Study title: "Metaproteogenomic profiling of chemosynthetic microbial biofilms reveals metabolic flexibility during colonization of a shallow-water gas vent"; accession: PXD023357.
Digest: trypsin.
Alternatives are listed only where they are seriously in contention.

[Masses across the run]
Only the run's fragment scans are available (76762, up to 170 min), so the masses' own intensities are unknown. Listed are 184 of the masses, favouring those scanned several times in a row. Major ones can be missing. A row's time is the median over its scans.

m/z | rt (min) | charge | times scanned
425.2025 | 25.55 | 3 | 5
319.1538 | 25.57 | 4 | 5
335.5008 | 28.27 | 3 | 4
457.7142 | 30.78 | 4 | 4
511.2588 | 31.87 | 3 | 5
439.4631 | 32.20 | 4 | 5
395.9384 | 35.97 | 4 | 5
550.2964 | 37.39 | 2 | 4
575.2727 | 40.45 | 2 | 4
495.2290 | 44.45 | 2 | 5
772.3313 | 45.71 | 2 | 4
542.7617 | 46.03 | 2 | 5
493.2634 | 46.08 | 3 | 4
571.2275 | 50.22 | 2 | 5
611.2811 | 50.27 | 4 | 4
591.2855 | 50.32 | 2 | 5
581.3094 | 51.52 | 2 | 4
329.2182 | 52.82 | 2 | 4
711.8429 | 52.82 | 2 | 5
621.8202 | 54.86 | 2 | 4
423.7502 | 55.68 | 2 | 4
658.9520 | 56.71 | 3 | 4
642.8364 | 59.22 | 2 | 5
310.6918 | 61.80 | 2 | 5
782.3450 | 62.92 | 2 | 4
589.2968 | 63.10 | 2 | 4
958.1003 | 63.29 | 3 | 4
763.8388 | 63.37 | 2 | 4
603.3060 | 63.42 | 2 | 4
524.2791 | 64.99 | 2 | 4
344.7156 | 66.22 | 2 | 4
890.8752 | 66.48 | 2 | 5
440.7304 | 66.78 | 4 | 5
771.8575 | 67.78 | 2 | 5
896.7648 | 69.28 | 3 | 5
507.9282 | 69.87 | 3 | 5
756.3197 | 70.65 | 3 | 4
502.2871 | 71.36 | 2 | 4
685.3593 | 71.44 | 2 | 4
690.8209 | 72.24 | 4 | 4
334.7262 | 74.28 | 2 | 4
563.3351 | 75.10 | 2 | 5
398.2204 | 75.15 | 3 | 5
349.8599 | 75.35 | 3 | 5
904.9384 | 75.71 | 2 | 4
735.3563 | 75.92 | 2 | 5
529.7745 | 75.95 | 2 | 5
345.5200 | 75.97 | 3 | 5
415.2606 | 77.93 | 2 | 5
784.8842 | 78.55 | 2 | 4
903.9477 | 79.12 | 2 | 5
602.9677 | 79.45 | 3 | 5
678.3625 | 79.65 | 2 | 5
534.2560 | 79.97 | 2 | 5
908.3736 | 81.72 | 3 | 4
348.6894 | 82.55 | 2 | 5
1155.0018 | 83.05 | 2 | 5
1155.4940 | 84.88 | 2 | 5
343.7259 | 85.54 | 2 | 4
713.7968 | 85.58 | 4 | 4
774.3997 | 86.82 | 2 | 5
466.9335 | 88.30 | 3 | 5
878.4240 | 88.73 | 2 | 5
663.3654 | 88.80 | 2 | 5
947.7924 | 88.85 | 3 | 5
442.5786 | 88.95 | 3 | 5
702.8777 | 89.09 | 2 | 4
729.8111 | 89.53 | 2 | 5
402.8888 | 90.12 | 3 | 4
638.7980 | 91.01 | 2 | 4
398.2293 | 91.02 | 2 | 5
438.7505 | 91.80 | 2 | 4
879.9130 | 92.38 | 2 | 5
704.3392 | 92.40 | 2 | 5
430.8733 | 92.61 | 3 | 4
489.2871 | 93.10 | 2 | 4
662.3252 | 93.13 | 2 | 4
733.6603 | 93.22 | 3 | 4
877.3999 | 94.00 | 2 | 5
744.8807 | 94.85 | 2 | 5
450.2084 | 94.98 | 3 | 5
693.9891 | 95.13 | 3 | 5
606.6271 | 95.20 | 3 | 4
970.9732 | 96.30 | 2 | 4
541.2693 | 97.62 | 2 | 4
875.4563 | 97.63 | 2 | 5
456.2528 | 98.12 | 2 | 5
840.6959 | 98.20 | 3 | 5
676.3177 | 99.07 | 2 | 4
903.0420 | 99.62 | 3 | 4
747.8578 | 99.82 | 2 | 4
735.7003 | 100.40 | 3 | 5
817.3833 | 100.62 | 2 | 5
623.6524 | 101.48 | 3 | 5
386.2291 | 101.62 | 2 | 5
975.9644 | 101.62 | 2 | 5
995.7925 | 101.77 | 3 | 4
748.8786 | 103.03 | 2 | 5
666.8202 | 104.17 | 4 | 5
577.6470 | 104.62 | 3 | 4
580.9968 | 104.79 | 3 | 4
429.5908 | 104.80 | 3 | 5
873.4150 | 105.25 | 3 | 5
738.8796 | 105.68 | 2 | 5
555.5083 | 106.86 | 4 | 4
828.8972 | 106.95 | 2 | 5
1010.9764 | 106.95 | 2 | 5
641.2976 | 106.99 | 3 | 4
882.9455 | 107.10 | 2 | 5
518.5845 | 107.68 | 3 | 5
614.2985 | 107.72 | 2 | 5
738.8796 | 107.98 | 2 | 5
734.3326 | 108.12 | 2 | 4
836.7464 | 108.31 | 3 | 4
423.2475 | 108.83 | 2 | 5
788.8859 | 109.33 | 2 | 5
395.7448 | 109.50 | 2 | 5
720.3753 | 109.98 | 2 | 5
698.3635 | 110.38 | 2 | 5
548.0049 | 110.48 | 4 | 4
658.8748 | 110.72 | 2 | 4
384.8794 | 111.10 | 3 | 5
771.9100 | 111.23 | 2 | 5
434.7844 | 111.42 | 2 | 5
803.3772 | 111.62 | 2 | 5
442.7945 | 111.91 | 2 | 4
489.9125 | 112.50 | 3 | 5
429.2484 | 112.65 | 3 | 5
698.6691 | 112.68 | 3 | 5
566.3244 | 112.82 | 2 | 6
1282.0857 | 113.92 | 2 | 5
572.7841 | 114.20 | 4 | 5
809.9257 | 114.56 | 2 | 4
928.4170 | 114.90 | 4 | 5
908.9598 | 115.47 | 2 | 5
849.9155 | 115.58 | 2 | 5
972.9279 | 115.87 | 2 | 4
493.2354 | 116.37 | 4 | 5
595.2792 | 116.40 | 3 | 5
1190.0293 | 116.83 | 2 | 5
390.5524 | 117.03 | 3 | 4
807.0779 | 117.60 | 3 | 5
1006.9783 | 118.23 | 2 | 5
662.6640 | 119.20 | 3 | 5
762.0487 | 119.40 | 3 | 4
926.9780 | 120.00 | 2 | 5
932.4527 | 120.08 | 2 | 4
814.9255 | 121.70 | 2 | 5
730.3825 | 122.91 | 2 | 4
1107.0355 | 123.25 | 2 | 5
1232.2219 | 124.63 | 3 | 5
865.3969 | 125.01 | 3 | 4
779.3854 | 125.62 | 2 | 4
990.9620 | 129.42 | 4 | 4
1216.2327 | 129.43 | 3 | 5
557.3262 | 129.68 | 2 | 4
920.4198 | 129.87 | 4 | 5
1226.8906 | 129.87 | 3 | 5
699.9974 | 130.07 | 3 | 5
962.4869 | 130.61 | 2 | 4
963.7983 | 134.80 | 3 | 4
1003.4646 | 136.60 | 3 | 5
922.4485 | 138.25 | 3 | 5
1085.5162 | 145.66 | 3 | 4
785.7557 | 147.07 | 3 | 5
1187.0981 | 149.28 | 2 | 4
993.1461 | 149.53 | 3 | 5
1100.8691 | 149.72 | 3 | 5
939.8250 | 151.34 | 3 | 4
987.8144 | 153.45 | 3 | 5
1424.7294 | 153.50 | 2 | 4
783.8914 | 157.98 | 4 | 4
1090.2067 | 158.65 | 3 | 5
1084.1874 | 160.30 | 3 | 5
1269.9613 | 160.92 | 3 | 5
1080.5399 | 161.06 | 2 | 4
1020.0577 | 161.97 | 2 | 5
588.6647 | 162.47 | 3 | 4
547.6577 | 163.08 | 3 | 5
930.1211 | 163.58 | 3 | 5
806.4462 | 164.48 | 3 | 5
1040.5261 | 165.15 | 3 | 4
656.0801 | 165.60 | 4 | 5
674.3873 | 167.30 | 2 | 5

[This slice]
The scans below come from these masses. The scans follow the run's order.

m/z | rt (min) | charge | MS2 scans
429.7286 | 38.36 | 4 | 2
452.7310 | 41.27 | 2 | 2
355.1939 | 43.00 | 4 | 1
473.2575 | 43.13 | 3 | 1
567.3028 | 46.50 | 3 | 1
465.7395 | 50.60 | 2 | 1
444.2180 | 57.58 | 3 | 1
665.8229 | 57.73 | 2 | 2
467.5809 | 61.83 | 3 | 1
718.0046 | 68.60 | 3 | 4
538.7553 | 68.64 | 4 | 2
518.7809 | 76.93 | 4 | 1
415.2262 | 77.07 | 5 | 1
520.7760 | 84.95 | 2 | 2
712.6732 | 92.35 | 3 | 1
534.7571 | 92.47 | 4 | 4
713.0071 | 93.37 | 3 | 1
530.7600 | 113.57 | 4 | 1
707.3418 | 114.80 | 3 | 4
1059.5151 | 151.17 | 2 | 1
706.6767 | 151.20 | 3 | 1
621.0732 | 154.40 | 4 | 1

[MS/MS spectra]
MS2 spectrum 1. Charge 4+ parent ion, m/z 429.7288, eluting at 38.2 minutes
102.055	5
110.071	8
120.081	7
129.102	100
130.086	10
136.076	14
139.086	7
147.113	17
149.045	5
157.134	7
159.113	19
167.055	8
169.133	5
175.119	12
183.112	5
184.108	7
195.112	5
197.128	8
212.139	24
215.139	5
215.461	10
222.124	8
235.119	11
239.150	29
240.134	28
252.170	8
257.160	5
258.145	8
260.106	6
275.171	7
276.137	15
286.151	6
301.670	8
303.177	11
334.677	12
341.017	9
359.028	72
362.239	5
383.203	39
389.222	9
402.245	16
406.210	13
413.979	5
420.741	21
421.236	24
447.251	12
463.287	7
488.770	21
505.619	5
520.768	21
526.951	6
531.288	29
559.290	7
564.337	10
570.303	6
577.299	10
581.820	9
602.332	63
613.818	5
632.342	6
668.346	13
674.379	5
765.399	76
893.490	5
Possible peptides: {"M[Oxidation]KLTSVM[Oxidation]KPHEVQR": "99%"}
Fragment assignments: {"y1": 175.119, "y2": 303.177, "y3": 402.245, "y4": 531.288, "y5": 668.346, "y5 2+": 334.677, "y6": 765.399, "y6 2+": 383.203, "y7": 893.490, "y7 2+": 447.251, "y8 2+": 520.768, "y9 2+": 570.303, "y10 2+": 613.818, "b2": 276.137, "b3": 389.222, "b3 2+": 195.112, "b5": 577.299, "y2-NH3": 286.151, "y8-CH4SO 2+": 488.770, "y10-CH4SO 2+": 581.820, "b2-CH4SO": 212.139, "b5-H2O": 559.290, "immonium E": 102.055, "immonium H": 110.071}

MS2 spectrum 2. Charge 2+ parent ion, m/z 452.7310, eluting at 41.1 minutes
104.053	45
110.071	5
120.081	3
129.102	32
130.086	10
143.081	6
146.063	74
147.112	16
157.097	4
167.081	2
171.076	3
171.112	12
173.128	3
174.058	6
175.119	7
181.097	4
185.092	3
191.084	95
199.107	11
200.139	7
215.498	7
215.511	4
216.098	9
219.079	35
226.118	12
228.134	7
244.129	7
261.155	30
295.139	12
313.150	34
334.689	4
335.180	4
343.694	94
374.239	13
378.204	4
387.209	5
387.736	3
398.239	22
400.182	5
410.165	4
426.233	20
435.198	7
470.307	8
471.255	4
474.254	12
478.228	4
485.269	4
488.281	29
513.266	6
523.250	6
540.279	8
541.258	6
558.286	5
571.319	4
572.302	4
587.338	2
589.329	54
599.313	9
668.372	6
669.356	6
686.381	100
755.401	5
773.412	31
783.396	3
Possible peptides: {"MSPTNINK": "99%"}
Fragment assignments: {"y1": 147.112, "y2": 261.155, "y3": 374.239, "y4": 488.281, "y5": 589.329, "y6": 686.381, "y6 2+": 343.694, "y7": 773.412, "y7 2+": 387.209, "b2": 219.079, "y1-H2O": 129.102, "y1-NH3": 130.086, "y2-NH3": 244.129, "y4-NH3": 471.255, "y5-H2O": 571.319, "y5-NH3": 572.302, "y6-H2O": 668.372, "y6-NH3": 669.356, "y6-H2O 2+": 334.689, "y6-NH3 2+": 335.180, "y7-H2O": 755.401, "y7-H2O 2+": 378.204, "a2": 191.084, "internal SP-CO": 157.097, "internal SP-H2O": 167.081, "internal PT-CO": 171.112, "internal PT-H2O": 181.097, "internal SP": 185.092, "internal PT": 199.107, "internal NI-CO": 200.139, "internal TN": 216.098, "internal NI": 228.134, "internal PTN-H2O": 295.139, "internal PTN": 313.150, "internal SPTN": 400.182, "internal PTNI": 426.233, "internal PTNIN": 540.279, "immonium M": 104.053}

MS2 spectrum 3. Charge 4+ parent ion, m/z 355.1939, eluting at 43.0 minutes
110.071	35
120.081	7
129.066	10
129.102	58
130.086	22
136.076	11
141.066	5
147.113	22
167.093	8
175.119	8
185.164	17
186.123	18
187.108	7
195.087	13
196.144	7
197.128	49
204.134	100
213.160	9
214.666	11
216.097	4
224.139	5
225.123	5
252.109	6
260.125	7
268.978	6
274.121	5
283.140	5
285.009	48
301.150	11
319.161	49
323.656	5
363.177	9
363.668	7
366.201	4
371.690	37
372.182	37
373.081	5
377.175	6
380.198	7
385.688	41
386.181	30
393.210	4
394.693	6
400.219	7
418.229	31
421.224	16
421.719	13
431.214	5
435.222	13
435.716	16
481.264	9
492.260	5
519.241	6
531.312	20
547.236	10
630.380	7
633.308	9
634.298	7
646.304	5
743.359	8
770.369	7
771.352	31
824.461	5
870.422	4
Possible peptides: {"QLTNHGHVLVDGK": "99%"}
Fragment assignments: {"y1": 147.113, "y2": 204.134, "y3": 319.161, "y4": 418.229, "y5": 531.312, "y6": 630.380, "y8": 824.461, "y9 2+": 481.264, "b7 2+": 394.693, "y1-H2O": 129.102, "y1-NH3": 130.086, "y2-H2O": 186.123, "y2-NH3": 187.108, "y3-H2O": 301.150, "y4-H2O": 400.219, "b2-H2O": 224.139, "b2-NH3": 225.123, "b6-H2O": 633.308, "b6-NH3": 634.298, "b7-H2O": 770.369, "b7-NH3": 771.352, "b7-H2O 2+": 385.688, "b7-NH3 2+": 386.181, "b8-NH3": 870.422, "b8-H2O 2+": 435.222, "b8-NH3 2+": 435.716, "b9-NH3 2+": 492.260, "internal HG-CO": 167.093, "internal VL-CO": 185.164, "internal HG": 195.087, "internal VL": 213.160, "internal TN": 216.097, "internal NH": 252.109, "internal HGHV": 431.214, "immonium H": 110.071}

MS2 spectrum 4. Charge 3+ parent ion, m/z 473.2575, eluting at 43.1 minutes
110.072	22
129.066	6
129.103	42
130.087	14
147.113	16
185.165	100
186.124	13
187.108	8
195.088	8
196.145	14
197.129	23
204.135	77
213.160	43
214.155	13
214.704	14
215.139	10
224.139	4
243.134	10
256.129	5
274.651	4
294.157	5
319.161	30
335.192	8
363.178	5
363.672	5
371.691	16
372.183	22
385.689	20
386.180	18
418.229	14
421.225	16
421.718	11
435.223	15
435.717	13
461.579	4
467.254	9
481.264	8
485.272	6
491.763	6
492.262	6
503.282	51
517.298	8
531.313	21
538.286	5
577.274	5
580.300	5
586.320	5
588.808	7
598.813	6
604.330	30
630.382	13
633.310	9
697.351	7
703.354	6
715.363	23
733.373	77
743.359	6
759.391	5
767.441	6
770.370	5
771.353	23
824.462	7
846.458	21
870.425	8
Same neutral mass as scan 3, in a different charge state and at about the same time. Recurring here: that scan's y1, y2, y3, y4, y5, y6, y8 and y9 2+.
Possible peptides: {"QLTNHGHVLVDGK": "99%"}
Fragment assignments: {"y1": 147.113, "y2": 204.135, "y3": 319.161, "y4": 418.229, "y5": 531.313, "y6": 630.382, "y7": 767.441, "y8": 824.462, "y9 2+": 481.264, "y10 2+": 538.286, "y11 2+": 588.808, "y1-H2O": 129.103, "y1-NH3": 130.087, "y2-H2O": 186.124, "y2-NH3": 187.108, "y11-NH3 2+": 580.300, "b2-H2O": 224.139, "b5-NH3": 577.274, "b6-H2O": 633.310, "b7-H2O": 770.370, "b7-NH3": 771.353, "b7-H2O 2+": 385.689, "b7-NH3 2+": 386.180, "b8-NH3": 870.425, "b8-H2O 2+": 435.223, "b8-NH3 2+": 435.717, "b9-H2O 2+": 491.763, "b9-NH3 2+": 492.262, "b11-H2O 2+": 598.813, "a2": 214.155, "p-H2O 3+": 467.254, "internal GHV": 294.157, "immonium H": 110.072}

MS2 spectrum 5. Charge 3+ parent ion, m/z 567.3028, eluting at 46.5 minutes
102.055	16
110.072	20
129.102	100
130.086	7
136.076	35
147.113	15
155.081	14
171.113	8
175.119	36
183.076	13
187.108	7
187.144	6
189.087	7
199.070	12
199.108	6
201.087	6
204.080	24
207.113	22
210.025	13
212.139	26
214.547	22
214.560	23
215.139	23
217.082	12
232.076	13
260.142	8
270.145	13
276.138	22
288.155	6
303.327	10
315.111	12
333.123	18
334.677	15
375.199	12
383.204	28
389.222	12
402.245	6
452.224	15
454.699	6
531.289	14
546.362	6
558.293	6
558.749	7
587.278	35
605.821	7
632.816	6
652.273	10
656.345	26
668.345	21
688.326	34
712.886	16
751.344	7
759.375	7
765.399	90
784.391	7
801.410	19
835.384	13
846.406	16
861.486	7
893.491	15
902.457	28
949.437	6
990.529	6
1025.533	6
Against scan 1, this peptide measures about 16.00 Da lighter. The peaks in common include that scan's y1, y3, y4, y5, y5 2+, y6, y6 2+ and y7. Shifted by that mass, divided by the ion's charge: scan 1's y10 2+ to 605.821.
Possible peptides: {"M[Oxidation]KLTSVMKPHEVQR": "99%"}
Fragment assignments: {"y1": 175.119, "y3": 402.245, "y4": 531.289, "y5": 668.345, "y5 2+": 334.677, "y6": 765.399, "y6 2+": 383.204, "y7": 893.491, "y10 2+": 605.821, "y11 2+": 656.345, "y12 2+": 712.886, "b2": 276.138, "b3": 389.222, "b2-CH4SO": 212.139, "internal TSV-H2O": 270.145, "internal TSV": 288.155, "immonium E": 102.055, "immonium H": 110.072}

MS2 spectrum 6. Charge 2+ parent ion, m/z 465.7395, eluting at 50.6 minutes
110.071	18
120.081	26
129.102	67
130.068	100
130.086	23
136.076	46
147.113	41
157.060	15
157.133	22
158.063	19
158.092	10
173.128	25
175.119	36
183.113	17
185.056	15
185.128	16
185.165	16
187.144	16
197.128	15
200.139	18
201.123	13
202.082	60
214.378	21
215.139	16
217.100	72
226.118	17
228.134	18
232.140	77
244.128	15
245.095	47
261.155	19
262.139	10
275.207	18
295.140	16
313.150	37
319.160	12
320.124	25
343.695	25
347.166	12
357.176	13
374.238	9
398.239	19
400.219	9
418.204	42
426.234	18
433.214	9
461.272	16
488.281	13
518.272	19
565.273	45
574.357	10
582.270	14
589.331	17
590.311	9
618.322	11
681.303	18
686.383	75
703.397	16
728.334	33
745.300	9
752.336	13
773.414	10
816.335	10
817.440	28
Relative to scan 2, the neutral mass is about 26.02 Da heavier. The peaks in common include that scan's y1, y2, y3, y4, y5, y6, y6 2+ and y7. Shifted by that mass: scan 2's b2 to 245.095.
Possible peptides: {"[Delta:H(2)C(2)]-MSPTNINK": "85%"}
Fragment assignments: {"y1": 147.113, "y2": 261.155, "y3": 374.238, "y4": 488.281, "y5": 589.331, "y6": 686.383, "y6 2+": 343.695, "y7": 773.414, "b1": 158.063, "b2": 245.095, "y1-H2O": 129.102, "y1-NH3": 130.086, "y2-NH3": 244.128, "a1": 130.068, "a2": 217.100, "internal PTN-H2O": 295.140, "internal PTN": 313.150, "internal PTNI": 426.234}

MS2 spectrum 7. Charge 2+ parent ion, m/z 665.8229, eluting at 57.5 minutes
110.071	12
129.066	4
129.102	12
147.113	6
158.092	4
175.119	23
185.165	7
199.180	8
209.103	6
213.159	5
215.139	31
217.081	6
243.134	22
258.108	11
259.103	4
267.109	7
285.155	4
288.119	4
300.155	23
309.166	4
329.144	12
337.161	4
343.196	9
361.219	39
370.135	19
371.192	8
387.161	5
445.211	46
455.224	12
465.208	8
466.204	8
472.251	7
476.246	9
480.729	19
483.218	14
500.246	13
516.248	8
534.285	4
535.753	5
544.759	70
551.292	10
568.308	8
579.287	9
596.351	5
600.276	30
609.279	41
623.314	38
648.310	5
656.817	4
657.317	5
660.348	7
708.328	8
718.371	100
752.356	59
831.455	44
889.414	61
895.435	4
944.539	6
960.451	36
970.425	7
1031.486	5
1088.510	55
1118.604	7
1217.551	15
Possible peptides: {"IEGAAHEFDSVR": "99%"}
Fragment assignments: {"y1": 175.119, "y3": 361.219, "y4": 476.246, "y5": 623.314, "y6": 752.356, "y7": 889.414, "y7 2+": 445.211, "y8": 960.451, "y8 2+": 480.729, "y9": 1031.486, "y9 2+": 516.248, "y10": 1088.510, "y10 2+": 544.759, "y11": 1217.551, "y11 2+": 609.279, "b2": 243.134, "b3": 300.155, "b4": 371.192, "b6": 579.287, "b7": 708.328, "b9": 970.425, "y1-NH3": 158.092, "y10-H2O 2+": 535.753, "y11-H2O 2+": 600.276, "a2": 215.139, "a4": 343.196, "a6": 551.292, "p-H2O 2+": 656.817, "internal GA": 129.066, "internal AH": 209.103, "internal EGA": 258.108, "internal HE": 267.109, "internal EGAA": 329.144, "internal GAAH": 337.161, "immonium H": 110.071, "p-H2O 2+ M+1": 657.317}

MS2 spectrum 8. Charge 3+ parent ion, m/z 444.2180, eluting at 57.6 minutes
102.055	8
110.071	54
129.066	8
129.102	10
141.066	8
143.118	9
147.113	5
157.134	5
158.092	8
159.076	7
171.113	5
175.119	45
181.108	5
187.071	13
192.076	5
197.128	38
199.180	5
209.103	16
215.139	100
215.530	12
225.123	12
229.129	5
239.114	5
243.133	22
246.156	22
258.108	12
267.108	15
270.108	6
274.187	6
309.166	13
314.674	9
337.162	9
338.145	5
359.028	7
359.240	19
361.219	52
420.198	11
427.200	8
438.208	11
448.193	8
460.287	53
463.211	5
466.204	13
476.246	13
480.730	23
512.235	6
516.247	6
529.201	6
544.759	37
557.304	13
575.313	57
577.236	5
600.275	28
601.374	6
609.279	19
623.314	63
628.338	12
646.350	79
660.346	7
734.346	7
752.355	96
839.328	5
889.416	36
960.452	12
Same neutral mass as scan 7, at another charge and at about the same time. The peaks in common include scan 7's y5, y6, y7, y8, y8 2+, y9 2+, y10 2+ and y11 2+.
Possible peptides: {"IEGAAHEFDSVR": "99%"}
Fragment assignments: {"y1": 175.119, "y2": 274.187, "y3": 361.219, "y4": 476.246, "y5": 623.314, "y6": 752.355, "y7": 889.416, "y8": 960.452, "y8 2+": 480.730, "y9 2+": 516.247, "y10 2+": 544.759, "y11 2+": 609.279, "b2": 243.133, "y1-NH3": 158.092, "y6-H2O": 734.346, "y11-H2O 2+": 600.275, "b2-H2O": 225.123, "a2": 215.139, "p-H2O 3+": 438.208, "internal GA": 129.066, "internal EG-CO": 159.076, "internal AH-CO": 181.108, "internal EG": 187.071, "internal AH": 209.103, "internal HE-CO": 239.114, "internal EGA": 258.108, "internal HE": 267.108, "internal GAAH": 337.162, "internal AHE": 338.145, "internal HEFD": 529.201, "immonium E": 102.055, "immonium H": 110.071}

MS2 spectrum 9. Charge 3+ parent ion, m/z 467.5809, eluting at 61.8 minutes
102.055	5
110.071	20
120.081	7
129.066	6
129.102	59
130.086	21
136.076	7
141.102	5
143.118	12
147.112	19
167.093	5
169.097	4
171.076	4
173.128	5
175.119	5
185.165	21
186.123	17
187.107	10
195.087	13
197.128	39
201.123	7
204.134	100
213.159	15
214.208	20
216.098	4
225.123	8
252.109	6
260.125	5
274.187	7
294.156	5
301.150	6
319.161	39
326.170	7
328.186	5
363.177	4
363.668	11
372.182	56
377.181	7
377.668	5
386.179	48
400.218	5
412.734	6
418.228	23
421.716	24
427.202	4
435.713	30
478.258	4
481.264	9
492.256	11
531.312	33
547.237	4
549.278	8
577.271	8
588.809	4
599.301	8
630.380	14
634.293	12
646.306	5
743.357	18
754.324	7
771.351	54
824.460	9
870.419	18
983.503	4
Against scan 3, the neutral mass is about 17.03 Da lighter. Recurring here: that scan's y1, y2, y3, y4, y5, y6, y8 and y9 2+. Shifted by that mass, divided by the ion's charge: that scan's b7 2+ to 386.179.
Possible peptides: {"[Gln->pyro-Glu]-QLTNHGHVLVDGK": "99%"}
Fragment assignments: {"y1": 147.112, "y2": 204.134, "y3": 319.161, "y4": 418.228, "y5": 531.312, "y6": 630.380, "y8": 824.460, "y8 2+": 412.734, "y9 2+": 481.264, "y11 2+": 588.809, "b2": 225.123, "b3": 326.170, "b5": 577.271, "b6": 634.293, "b7": 771.351, "b7 2+": 386.179, "b8": 870.419, "b8 2+": 435.713, "b9": 983.503, "b9 2+": 492.256, "b11 2+": 599.301, "y1-H2O": 129.102, "y1-NH3": 130.086, "y2-H2O": 186.123, "y2-NH3": 187.107, "y3-H2O": 301.150, "y4-H2O": 400.218, "b7-NH3": 754.324, "b7-NH3 2+": 377.668, "b8-NH3 2+": 427.202, "a2": 197.128, "a5": 549.278, "a7": 743.357, "internal HG-CO": 167.093, "internal VL-CO": 185.165, "internal HG": 195.087, "internal VL": 213.159, "internal TN": 216.098, "internal NH": 252.109, "internal GHV": 294.156, "internal LVD": 328.186, "immonium H": 110.071}

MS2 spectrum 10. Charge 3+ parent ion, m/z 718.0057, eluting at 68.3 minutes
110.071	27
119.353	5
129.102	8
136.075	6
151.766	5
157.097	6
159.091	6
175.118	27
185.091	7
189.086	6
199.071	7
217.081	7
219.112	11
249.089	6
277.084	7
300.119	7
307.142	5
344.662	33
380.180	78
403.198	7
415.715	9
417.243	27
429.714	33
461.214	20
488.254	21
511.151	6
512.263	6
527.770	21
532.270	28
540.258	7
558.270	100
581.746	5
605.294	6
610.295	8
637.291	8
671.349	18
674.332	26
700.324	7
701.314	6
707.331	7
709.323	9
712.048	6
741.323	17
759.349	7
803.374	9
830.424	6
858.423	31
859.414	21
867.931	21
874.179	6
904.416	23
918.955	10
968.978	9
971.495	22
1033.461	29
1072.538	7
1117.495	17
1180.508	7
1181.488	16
Possible peptides: {"HGLNHEAVITM[Oxidation]M[Oxidation]DLPPGC[Carbamidomethyl]K": "99%"}
Fragment assignments: {"y2": 307.142, "y4": 461.214, "y5": 558.270, "y6": 671.349, "y10": 1181.488, "b6 2+": 344.662, "b7": 759.349, "b7 2+": 380.180, "b8": 858.423, "b8 2+": 429.714, "b9": 971.495, "b10": 1072.538, "b11 2+": 610.295, "b13 2+": 741.323, "y1-H2O": 129.102, "y10-CH4SO": 1117.495, "b10-H2O 2+": 527.770, "a8": 830.424, "internal TM[Oxidation]": 249.089, "internal TM[Oxidation]M[Oxidation]D": 511.151, "immonium H": 110.071}

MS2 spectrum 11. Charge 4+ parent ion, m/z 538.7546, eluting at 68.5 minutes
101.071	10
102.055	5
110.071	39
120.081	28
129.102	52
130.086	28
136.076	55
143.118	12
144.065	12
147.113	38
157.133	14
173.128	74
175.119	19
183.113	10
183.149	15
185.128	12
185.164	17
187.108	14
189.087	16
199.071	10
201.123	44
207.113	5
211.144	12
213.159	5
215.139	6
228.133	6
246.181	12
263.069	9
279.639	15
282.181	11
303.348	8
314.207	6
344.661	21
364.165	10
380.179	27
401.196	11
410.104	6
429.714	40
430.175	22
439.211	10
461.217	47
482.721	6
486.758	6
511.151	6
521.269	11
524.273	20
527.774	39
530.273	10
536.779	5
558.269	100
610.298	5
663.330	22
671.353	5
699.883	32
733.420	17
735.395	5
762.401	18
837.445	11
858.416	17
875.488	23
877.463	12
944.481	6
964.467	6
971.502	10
Same neutral mass as scan 10, in a different charge state and at about the same time. Recurring here: scan 10's b7 2+, b8, b8 2+, b9, b11 2+, y4, y5 and y6.
Possible peptides: {"HGLNHEAVITM[Oxidation]M[Oxidation]DLPPGC[Carbamidomethyl]K": "99%"}
Fragment assignments: {"y1": 147.113, "y3": 364.165, "y4": 461.217, "y5": 558.269, "y5 2+": 279.639, "y6": 671.353, "b6 2+": 344.661, "b7 2+": 380.179, "b8": 858.416, "b8 2+": 429.714, "b9": 971.502, "b10 2+": 536.779, "b11 2+": 610.298, "y1-H2O": 129.102, "y1-NH3": 130.086, "b10-H2O 2+": 527.774, "internal VIT": 314.207, "internal M[Oxidation]M[Oxidation]D": 410.104, "internal TM[Oxidation]M[Oxidation]D": 511.151, "immonium E": 102.055, "immonium H": 110.071}

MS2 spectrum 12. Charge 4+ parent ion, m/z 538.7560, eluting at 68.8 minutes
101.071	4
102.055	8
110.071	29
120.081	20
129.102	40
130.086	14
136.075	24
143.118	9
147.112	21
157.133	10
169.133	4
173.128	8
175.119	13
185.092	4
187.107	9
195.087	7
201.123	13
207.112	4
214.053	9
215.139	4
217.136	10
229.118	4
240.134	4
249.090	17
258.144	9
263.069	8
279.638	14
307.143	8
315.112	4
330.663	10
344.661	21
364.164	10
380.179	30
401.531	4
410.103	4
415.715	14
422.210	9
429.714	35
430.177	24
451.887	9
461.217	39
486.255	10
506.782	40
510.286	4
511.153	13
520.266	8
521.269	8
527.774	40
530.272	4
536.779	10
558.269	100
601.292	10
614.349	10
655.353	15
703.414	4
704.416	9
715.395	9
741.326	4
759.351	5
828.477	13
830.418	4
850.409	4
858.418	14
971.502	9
Same neutral mass as scan 10, in a different charge state. The peaks in common include that scan's b7 2+, b8, b8 2+, b9, b13 2+, y2, y4 and y5.
Possible peptides: {"HGLNHEAVITM[Oxidation]M[Oxidation]DLPPGC[Carbamidomethyl]K": "99%"}
Fragment assignments: {"y1": 147.112, "y2": 307.143, "y3": 364.164, "y4": 461.217, "y5": 558.269, "y5 2+": 279.638, "b2": 195.087, "b4": 422.210, "b6 2+": 344.661, "b7": 759.351, "b7 2+": 380.179, "b8": 858.418, "b8 2+": 429.714, "b9": 971.502, "b9 2+": 486.255, "b10 2+": 536.779, "b13 2+": 741.326, "y1-H2O": 129.102, "y1-NH3": 130.086, "b10-H2O 2+": 527.774, "b11-H2O 2+": 601.292, "internal DL-CO": 201.123, "internal IT": 215.139, "internal DL": 229.118, "internal TM[Oxidation]": 249.090, "internal M[Oxidation]D": 263.069, "internal PGC[Carbamidomethyl]": 315.112, "internal M[Oxidation]M[Oxidation]D": 410.103, "internal TM[Oxidation]M[Oxidation]D": 511.153, "immonium E": 102.055, "immonium H": 110.071}

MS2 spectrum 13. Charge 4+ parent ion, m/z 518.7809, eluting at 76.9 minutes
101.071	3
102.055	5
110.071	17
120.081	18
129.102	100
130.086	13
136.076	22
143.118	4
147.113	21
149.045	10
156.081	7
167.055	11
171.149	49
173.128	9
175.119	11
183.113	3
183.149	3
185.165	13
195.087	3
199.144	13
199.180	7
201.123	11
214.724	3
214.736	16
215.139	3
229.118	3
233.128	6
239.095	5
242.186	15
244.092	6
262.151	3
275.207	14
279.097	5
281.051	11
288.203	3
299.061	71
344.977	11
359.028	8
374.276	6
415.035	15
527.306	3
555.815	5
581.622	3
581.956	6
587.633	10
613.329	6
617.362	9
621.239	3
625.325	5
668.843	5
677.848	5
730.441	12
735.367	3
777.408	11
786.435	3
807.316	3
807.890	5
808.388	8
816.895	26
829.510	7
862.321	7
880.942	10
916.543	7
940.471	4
Possible peptides: {"VVLKYDEN[Deamidated]GHSVINEVKK": "50%", "VVIKYDEN[Deamidated]GHSVINEVKK": "50%"}
Fragment assignments (best match): {"y1": 147.113, "y2": 275.207, "y3": 374.276, "y5": 617.362, "y6": 730.441, "y7": 829.510, "y8": 916.543, "y9 2+": 527.306, "y10 2+": 555.815, "y11 2+": 613.329, "y12 2+": 677.848, "y13 2+": 735.367, "y14 2+": 816.895, "y15 2+": 880.942, "y15 3+": 587.633, "y16 3+": 625.325, "b2": 199.144, "y1-H2O": 129.102, "y1-NH3": 130.086, "y12-H2O 2+": 668.843, "y14-H2O 2+": 807.890, "y14-NH3 2+": 808.388, "a2": 171.149, "immonium E": 102.055, "immonium H": 110.071, "immonium Y": 136.076}

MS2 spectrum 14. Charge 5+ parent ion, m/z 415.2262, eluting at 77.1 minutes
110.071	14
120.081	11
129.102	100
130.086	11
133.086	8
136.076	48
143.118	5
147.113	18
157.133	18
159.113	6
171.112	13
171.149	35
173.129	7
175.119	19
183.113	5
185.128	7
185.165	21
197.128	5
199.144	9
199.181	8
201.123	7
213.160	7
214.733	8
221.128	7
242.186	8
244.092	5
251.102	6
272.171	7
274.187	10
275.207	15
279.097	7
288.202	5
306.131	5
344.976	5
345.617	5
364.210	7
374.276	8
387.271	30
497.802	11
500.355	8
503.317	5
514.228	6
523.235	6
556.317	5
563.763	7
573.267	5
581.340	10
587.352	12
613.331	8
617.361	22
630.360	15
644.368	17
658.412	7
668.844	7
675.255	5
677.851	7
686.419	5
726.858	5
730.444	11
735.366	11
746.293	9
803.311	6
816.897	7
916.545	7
Possible peptides: {"VVLKYDEN[Deamidated]GHSVINEVKK": "45%", "VVIKYDEN[Deamidated]GHSVINEVKK": "45%"}
Fragment assignments (best match): {"y1": 147.113, "y2": 275.207, "y3": 374.276, "y4": 503.317, "y5": 617.361, "y6": 730.444, "y8": 916.545, "y11 2+": 613.331, "y12 2+": 677.851, "y13 2+": 735.366, "y14 2+": 816.897, "b2": 199.144, "y1-H2O": 129.102, "y1-NH3": 130.086, "y12-H2O 2+": 668.844, "y13-NH3 2+": 726.858, "a2": 171.149, "immonium H": 110.071, "immonium Y": 136.076}

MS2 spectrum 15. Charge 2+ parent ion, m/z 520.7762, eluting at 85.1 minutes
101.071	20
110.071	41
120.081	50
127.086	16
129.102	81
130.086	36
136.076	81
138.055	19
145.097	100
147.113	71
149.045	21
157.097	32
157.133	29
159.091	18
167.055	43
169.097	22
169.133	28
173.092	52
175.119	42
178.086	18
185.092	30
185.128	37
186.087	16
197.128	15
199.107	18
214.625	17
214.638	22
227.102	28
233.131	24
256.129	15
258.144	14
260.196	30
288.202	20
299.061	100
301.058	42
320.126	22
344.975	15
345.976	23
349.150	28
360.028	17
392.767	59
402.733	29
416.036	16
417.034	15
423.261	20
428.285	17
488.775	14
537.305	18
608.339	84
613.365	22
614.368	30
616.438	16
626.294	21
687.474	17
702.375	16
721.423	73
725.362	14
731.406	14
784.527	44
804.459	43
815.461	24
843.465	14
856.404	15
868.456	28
Possible peptides: {"TAM[Oxidation]IANYLK": "99%"}
Fragment assignments: {"y1": 147.113, "y2": 260.196, "y3": 423.261, "y4": 537.305, "y5": 608.339, "y6": 721.423, "y7": 868.456, "b2": 173.092, "b3": 320.126, "y1-H2O": 129.102, "y1-NH3": 130.086, "y7-CH4SO": 804.459, "b3-CH4SO": 256.129, "a2": 145.097, "p-CH4SO 2+": 488.775, "internal ANY": 349.150, "immonium Y": 136.076}

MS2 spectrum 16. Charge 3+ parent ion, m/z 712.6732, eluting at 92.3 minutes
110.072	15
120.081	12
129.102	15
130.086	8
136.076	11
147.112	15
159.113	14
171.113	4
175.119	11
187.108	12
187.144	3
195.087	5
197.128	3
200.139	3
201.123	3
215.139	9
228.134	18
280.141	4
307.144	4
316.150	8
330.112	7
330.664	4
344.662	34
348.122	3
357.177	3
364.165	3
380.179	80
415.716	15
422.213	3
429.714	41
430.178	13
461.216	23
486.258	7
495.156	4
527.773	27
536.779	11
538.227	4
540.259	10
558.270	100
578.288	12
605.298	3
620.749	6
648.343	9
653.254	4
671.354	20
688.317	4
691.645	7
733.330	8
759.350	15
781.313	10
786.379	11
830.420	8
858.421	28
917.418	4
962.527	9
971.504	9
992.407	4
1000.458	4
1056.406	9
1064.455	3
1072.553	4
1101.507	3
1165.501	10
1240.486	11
Relative to scan 11, the neutral mass is about 15.99 Da lighter. Recurring here: that scan's b8 2+, b9, b10 2+, y1, y3, y4, y5 and y6.
Possible peptides: {"HGLNHEAVITM[Oxidation]MDLPPGC[Carbamidomethyl]K": "90%", "HGLNHEAVITMM[Oxidation]DLPPGC[Carbamidomethyl]K": "5%"}
Fragment assignments (best match): {"y1": 147.112, "y2": 307.144, "y3": 364.165, "y4": 461.216, "y5": 558.270, "y6": 671.354, "y7": 786.379, "y8": 917.418, "y9": 1064.455, "y10": 1165.501, "b2": 195.087, "b4": 422.213, "b5 2+": 280.141, "b6": 688.317, "b6 2+": 344.662, "b7": 759.350, "b7 2+": 380.179, "b8": 858.421, "b8 2+": 429.714, "b9": 971.504, "b9 2+": 486.258, "b10": 1072.553, "b10 2+": 536.779, "b13 2+": 733.330, "y1-H2O": 129.102, "y1-NH3": 130.086, "y9-CH4SO": 1000.458, "y10-CH4SO": 1101.507, "b10-H2O 2+": 527.773, "a8": 830.420, "internal GL": 171.113, "internal IT-CO": 187.144, "internal IT-H2O": 197.128, "internal LN-CO": 200.139, "internal IT": 215.139, "internal LN": 228.134, "internal TM[Oxidation]MD": 495.156, "immonium H": 110.072}
Probably co-isolated: SVEIQDINPSGSMQDSM[Oxidation]ER (3+, m/z 713.65): y1 175.119, b2 187.108, b3 316.150, y4 538.227, y5 653.254, y6 781.313, y9 1056.406, y11 1240.486

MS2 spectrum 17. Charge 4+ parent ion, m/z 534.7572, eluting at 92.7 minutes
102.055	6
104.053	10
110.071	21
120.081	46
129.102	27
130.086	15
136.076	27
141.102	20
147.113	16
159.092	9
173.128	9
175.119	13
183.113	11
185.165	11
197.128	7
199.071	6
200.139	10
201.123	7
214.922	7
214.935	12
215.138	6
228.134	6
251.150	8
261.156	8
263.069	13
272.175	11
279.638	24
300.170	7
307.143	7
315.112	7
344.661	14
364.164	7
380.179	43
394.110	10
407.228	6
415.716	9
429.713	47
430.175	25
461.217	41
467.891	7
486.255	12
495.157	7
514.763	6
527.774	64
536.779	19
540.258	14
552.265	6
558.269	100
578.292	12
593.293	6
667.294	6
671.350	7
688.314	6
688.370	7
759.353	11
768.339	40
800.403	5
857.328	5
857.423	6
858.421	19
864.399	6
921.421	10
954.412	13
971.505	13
Same neutral mass as scan 16, at another charge and at about the same time. A modification may sit on another residue here, which would move the fragments between the two sites. The peaks in common include that scan's b9 2+, b10 2+, y1, y2, y3, y4, y5 and y6.
Possible peptides: {"HGLNHEAVITMM[Oxidation]DLPPGC[Carbamidomethyl]K": "55%", "HGLNHEAVITM[Oxidation]MDLPPGC[Carbamidomethyl]K": "45%"}
Fragment assignments (best match): {"y1": 147.113, "y2": 307.143, "y3": 364.164, "y4": 461.217, "y5": 558.269, "y5 2+": 279.638, "y6": 671.350, "b6": 688.314, "b6 2+": 344.661, "b7": 759.353, "b7 2+": 380.179, "b8": 858.421, "b8 2+": 429.713, "b9": 971.505, "b9 2+": 486.255, "b10 2+": 536.779, "y1-H2O": 129.102, "y1-NH3": 130.086, "b10-H2O 2+": 527.774, "b11-H2O 2+": 593.293, "internal IT-H2O": 197.128, "internal LN-CO": 200.139, "internal IT": 215.138, "internal LN": 228.134, "internal M[Oxidation]D": 263.069, "internal PGC[Carbamidomethyl]": 315.112, "internal MM[Oxidation]D": 394.110, "internal TMM[Oxidation]D": 495.157, "immonium E": 102.055, "immonium M": 104.053, "immonium H": 110.071}

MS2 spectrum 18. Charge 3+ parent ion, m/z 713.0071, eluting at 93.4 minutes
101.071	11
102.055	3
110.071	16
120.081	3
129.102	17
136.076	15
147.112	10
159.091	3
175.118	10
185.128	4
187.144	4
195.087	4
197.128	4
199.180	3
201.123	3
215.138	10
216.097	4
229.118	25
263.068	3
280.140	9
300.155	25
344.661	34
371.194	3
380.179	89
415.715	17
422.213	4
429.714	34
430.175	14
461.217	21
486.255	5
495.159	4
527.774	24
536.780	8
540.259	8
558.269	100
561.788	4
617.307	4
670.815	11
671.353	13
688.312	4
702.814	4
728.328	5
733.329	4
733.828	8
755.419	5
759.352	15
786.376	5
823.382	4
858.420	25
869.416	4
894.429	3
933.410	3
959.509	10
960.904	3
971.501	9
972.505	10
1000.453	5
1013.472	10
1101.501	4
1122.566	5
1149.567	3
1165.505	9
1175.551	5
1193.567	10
Possible peptides: {"HGLNHEAVITMM[Oxidation]DLPPGC[Carbamidomethyl]K with an M+1 precursor": "85%", "HGLNHEAVITM[Oxidation]MDLPPGC[Carbamidomethyl]K with an M+1 precursor": "10%"}
Fragment assignments (best match): {"y1": 147.112, "y4": 461.217, "y5": 558.269, "y6": 671.353, "y7": 786.376, "y8": 933.410, "y10": 1165.505, "b2": 195.087, "b4": 422.213, "b5 2+": 280.140, "b6": 688.312, "b6 2+": 344.661, "b7": 759.352, "b7 2+": 380.179, "b8": 858.420, "b8 2+": 429.714, "b9": 971.501, "b9 2+": 486.255, "b10 2+": 536.780, "b13 2+": 733.329, "y1-H2O": 129.102, "y8-CH4SO": 869.416, "y9-CH4SO": 1000.453, "y10-CH4SO": 1101.501, "b10-H2O 2+": 527.774, "internal IT-CO": 187.144, "internal IT-H2O": 197.128, "internal DL-CO": 201.123, "internal IT": 215.138, "internal DL": 229.118, "internal M[Oxidation]D": 263.068, "internal EAV": 300.155, "internal TMM[Oxidation]D": 495.159, "immonium E": 102.055, "immonium H": 110.071, "b13 2+ M+1": 733.828, "b9 M+1": 972.505}

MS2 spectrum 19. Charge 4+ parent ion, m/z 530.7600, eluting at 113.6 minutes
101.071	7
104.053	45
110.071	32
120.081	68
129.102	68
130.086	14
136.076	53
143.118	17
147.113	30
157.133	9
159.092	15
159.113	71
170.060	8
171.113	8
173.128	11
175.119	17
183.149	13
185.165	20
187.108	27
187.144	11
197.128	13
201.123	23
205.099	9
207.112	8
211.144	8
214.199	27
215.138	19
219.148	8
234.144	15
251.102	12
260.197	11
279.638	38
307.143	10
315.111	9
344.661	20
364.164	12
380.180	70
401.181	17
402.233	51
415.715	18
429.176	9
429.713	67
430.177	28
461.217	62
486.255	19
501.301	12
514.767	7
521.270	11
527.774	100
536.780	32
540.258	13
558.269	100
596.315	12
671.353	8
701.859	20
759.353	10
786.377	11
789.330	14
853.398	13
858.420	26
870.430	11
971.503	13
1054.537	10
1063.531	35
Against scan 16, the neutral mass is about 15.99 Da lighter. The peaks in common include scan 16's b10 2+, y1, y2, y3, y4, y5, y6 and y7.
Possible peptides: {"HGLNHEAVITMMDLPPGC[Carbamidomethyl]K": "99%"}
Fragment assignments: {"y1": 147.113, "y2": 307.143, "y3": 364.164, "y4": 461.217, "y5": 558.269, "y5 2+": 279.638, "y6": 671.353, "y7": 786.377, "b6 2+": 344.661, "b7": 759.353, "b7 2+": 380.180, "b8": 858.420, "b8 2+": 429.713, "b9": 971.503, "b9 2+": 486.255, "b10 2+": 536.780, "y1-H2O": 129.102, "y1-NH3": 130.086, "b10-H2O": 1054.537, "b10-H2O 2+": 527.774, "internal GL-CO": 143.118, "internal GL": 171.113, "internal LP-CO": 183.149, "internal IT-CO": 187.144, "internal IT-H2O": 197.128, "internal LP": 211.144, "internal IT": 215.138, "internal PGC[Carbamidomethyl]": 315.111, "immonium M": 104.053, "immonium H": 110.071}

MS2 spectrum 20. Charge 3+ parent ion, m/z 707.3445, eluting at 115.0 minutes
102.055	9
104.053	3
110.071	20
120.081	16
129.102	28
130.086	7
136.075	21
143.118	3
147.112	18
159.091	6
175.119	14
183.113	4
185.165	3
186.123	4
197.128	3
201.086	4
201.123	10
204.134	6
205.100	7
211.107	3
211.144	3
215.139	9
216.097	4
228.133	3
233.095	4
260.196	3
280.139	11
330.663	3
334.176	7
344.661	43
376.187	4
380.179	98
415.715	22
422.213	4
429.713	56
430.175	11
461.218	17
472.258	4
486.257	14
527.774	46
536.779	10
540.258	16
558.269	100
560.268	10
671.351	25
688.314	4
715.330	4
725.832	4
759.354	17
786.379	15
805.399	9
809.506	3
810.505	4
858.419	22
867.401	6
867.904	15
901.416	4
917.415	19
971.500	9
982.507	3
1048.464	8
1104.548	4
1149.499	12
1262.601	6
Same neutral mass as scan 19, in a different charge state. The peaks in common include that scan's b9, b9 2+, b10 2+, y1, y4, y5, y6 and y7.
Possible peptides: {"HGLNHEAVITMMDLPPGC[Carbamidomethyl]K": "98%"}
Fragment assignments: {"y1": 147.112, "y4": 461.218, "y5": 558.269, "y6": 671.351, "y7": 786.379, "y8": 917.415, "y9": 1048.464, "y10": 1149.499, "y11": 1262.601, "b4": 422.213, "b5 2+": 280.139, "b6": 688.314, "b6 2+": 344.661, "b7": 759.354, "b7 2+": 380.179, "b8": 858.419, "b8 2+": 429.713, "b9": 971.500, "b9 2+": 486.257, "b10 2+": 536.779, "y1-H2O": 129.102, "y1-NH3": 130.086, "b10-H2O 2+": 527.774, "internal IT-H2O": 197.128, "internal EA": 201.086, "internal TM-CO": 205.100, "internal LP": 211.144, "internal IT": 215.139, "internal LN": 228.133, "internal TM": 233.095, "immonium E": 102.055, "immonium M": 104.053, "immonium H": 110.071}

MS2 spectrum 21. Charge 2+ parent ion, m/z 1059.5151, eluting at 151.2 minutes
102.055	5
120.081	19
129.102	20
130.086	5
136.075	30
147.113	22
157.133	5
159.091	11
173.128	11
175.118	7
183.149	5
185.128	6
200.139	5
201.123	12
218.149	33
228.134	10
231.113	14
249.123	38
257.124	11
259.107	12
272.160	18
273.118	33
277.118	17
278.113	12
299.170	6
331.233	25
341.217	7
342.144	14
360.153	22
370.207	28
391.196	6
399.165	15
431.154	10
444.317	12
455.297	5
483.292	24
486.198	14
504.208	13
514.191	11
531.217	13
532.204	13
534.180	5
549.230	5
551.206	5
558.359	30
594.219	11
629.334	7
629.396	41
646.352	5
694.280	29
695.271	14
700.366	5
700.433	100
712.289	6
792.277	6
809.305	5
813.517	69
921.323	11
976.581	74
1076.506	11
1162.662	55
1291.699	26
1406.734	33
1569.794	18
Possible peptides: {"EFTGNYDEWYIAANLIAK": "99%"}
Fragment assignments: {"y1": 147.113, "y2": 218.149, "y3": 331.233, "y4": 444.317, "y5": 558.359, "y6": 629.396, "y7": 700.433, "y8": 813.517, "y9": 976.581, "y10": 1162.662, "y11": 1291.699, "y11 2+": 646.352, "y12": 1406.734, "y13": 1569.794, "b2": 277.118, "b5": 549.230, "b6": 712.289, "y1-H2O": 129.102, "y1-NH3": 130.086, "y2-H2O": 200.139, "y2-NH3": 201.123, "b2-H2O": 259.107, "b3-H2O": 360.153, "b5-H2O": 531.217, "b5-NH3": 532.204, "b6-H2O": 694.280, "b6-NH3": 695.271, "b7-H2O": 809.305, "a1": 102.055, "a2": 249.123, "internal IA-CO": 157.133, "internal IA": 185.128, "internal NL": 228.134, "internal AAN": 257.124, "internal TGN": 273.118, "internal NY": 278.113, "internal ANL": 299.170, "internal NLI": 341.217, "internal IAAN": 370.207, "internal DEW": 431.154, "internal YDEW": 594.219, "immonium F": 120.081, "immonium Y": 136.075, "immonium W": 159.091}

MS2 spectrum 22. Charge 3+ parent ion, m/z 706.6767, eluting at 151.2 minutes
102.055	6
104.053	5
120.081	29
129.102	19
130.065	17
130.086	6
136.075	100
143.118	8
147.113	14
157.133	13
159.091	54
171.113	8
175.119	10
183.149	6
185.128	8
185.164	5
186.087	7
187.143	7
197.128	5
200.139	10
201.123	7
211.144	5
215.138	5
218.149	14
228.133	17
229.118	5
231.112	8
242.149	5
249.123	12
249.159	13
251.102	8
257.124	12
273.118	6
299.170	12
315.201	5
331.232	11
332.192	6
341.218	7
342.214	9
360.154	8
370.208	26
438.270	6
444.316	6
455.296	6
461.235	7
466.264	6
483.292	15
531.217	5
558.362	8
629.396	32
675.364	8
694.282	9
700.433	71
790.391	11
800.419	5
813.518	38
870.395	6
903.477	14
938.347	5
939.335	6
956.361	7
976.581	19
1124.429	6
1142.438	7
Same neutral mass as scan 21, at another charge and at about the same time. Shared peaks include scan 21's y2, y3, y4, y5, y6, y7, y8 and y9.
Possible peptides: {"EFTGNYDEWYIAANLIAK": "99%"}
Fragment assignments: {"y1": 147.113, "y2": 218.149, "y3": 331.232, "y4": 444.316, "y5": 558.362, "y6": 629.396, "y6 2+": 315.201, "y7": 700.433, "y8": 813.518, "y9": 976.581, "b8": 956.361, "b9": 1142.438, "y1-H2O": 129.102, "y1-NH3": 130.086, "y2-H2O": 200.139, "y2-NH3": 201.123, "b3-H2O": 360.154, "b5-H2O": 531.217, "b6-H2O": 694.282, "b8-H2O": 938.347, "b8-NH3": 939.335, "b9-H2O": 1124.429, "a1": 102.055, "a2": 249.123, "internal IA-CO": 157.133, "internal IA": 185.128, "internal AN": 186.087, "internal NL": 228.133, "internal AAN": 257.124, "internal TGN": 273.118, "internal ANL": 299.170, "internal NLI": 341.218, "internal IAAN": 370.208, "immonium F": 120.081, "immonium Y": 136.075, "immonium W": 159.091}

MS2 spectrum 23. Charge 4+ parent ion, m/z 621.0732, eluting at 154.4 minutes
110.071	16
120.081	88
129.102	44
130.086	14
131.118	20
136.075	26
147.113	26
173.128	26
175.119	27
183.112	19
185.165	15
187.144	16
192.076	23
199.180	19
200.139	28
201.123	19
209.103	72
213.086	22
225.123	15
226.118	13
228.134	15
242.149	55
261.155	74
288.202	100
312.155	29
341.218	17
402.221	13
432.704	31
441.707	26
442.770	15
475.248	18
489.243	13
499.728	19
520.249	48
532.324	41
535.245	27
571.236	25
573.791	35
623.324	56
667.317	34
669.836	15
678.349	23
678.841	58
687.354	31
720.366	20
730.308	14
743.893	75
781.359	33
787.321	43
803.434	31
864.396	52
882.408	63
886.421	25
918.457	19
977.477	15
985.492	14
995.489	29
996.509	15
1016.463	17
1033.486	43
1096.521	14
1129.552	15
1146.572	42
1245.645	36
Possible peptides: {"AHPDVFNTLLQVLDDGRLTDNK": "99%"}
Fragment assignments: {"y1": 147.113, "y2": 261.155, "y7": 803.434, "y7 2+": 402.221, "y8": 918.457, "y9": 1033.486, "y10": 1146.572, "y10 2+": 573.791, "y11": 1245.645, "y11 2+": 623.324, "y12 2+": 687.354, "y13 2+": 743.893, "b2": 209.103, "b5": 520.249, "b6": 667.317, "b7": 781.359, "b8": 882.408, "b8 2+": 441.707, "b9": 995.489, "y1-H2O": 129.102, "y1-NH3": 130.086, "y9-NH3": 1016.463, "y10-NH3": 1129.552, "y12-H2O 2+": 678.349, "y12-NH3 2+": 678.841, "b8-H2O": 864.396, "b8-H2O 2+": 432.704, "b9-H2O": 977.477, "b9-H2O 2+": 489.243, "internal QV-CO": 200.139, "internal PD": 213.086, "internal QV": 228.134, "internal LQ": 242.149, "internal PDV": 312.155, "internal LQV": 341.218, "immonium H": 110.071, "immonium F": 120.081}

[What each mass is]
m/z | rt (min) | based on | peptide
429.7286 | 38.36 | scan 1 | M[Oxidation]KLTSVM[Oxidation]KPHEVQR
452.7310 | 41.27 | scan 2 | MSPTNINK
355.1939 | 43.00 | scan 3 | QLTNHGHVLVDGK
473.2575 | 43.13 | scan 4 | QLTNHGHVLVDGK
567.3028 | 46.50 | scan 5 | M[Oxidation]KLTSVMKPHEVQR
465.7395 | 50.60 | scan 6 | [Delta:H(2)C(2)]-MSPTNINK
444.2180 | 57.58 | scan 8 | IEGAAHEFDSVR
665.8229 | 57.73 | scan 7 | IEGAAHEFDSVR
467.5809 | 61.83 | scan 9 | [Gln->pyro-Glu]-QLTNHGHVLVDGK
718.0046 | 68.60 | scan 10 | HGLNHEAVITM[Oxidation]M[Oxidation]DLPPGC[Carbamidomethyl]K
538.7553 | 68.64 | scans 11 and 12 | HGLNHEAVITM[Oxidation]M[Oxidation]DLPPGC[Carbamidomethyl]K
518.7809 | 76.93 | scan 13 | VVLKYDEN[Deamidated]GHSVINEVKK (I or L uncertain)
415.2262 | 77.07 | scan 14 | VVLKYDEN[Deamidated]GHSVINEVKK (I or L uncertain)
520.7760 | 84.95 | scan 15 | TAM[Oxidation]IANYLK
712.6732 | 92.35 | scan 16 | HGLNHEAVITM[Oxidation]MDLPPGC[Carbamidomethyl]K (site uncertain)
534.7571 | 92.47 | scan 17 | HGLNHEAVITMM[Oxidation]DLPPGC[Carbamidomethyl]K (site uncertain)
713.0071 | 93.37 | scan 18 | HGLNHEAVITMM[Oxidation]DLPPGC[Carbamidomethyl]K with an M+1 precursor (site uncertain)
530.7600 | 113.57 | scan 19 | HGLNHEAVITMMDLPPGC[Carbamidomethyl]K
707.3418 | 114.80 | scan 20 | HGLNHEAVITMMDLPPGC[Carbamidomethyl]K
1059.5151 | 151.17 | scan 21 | EFTGNYDEWYIAANLIAK
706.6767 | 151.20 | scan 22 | EFTGNYDEWYIAANLIAK
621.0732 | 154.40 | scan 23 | AHPDVFNTLLQVLDDGRLTDNK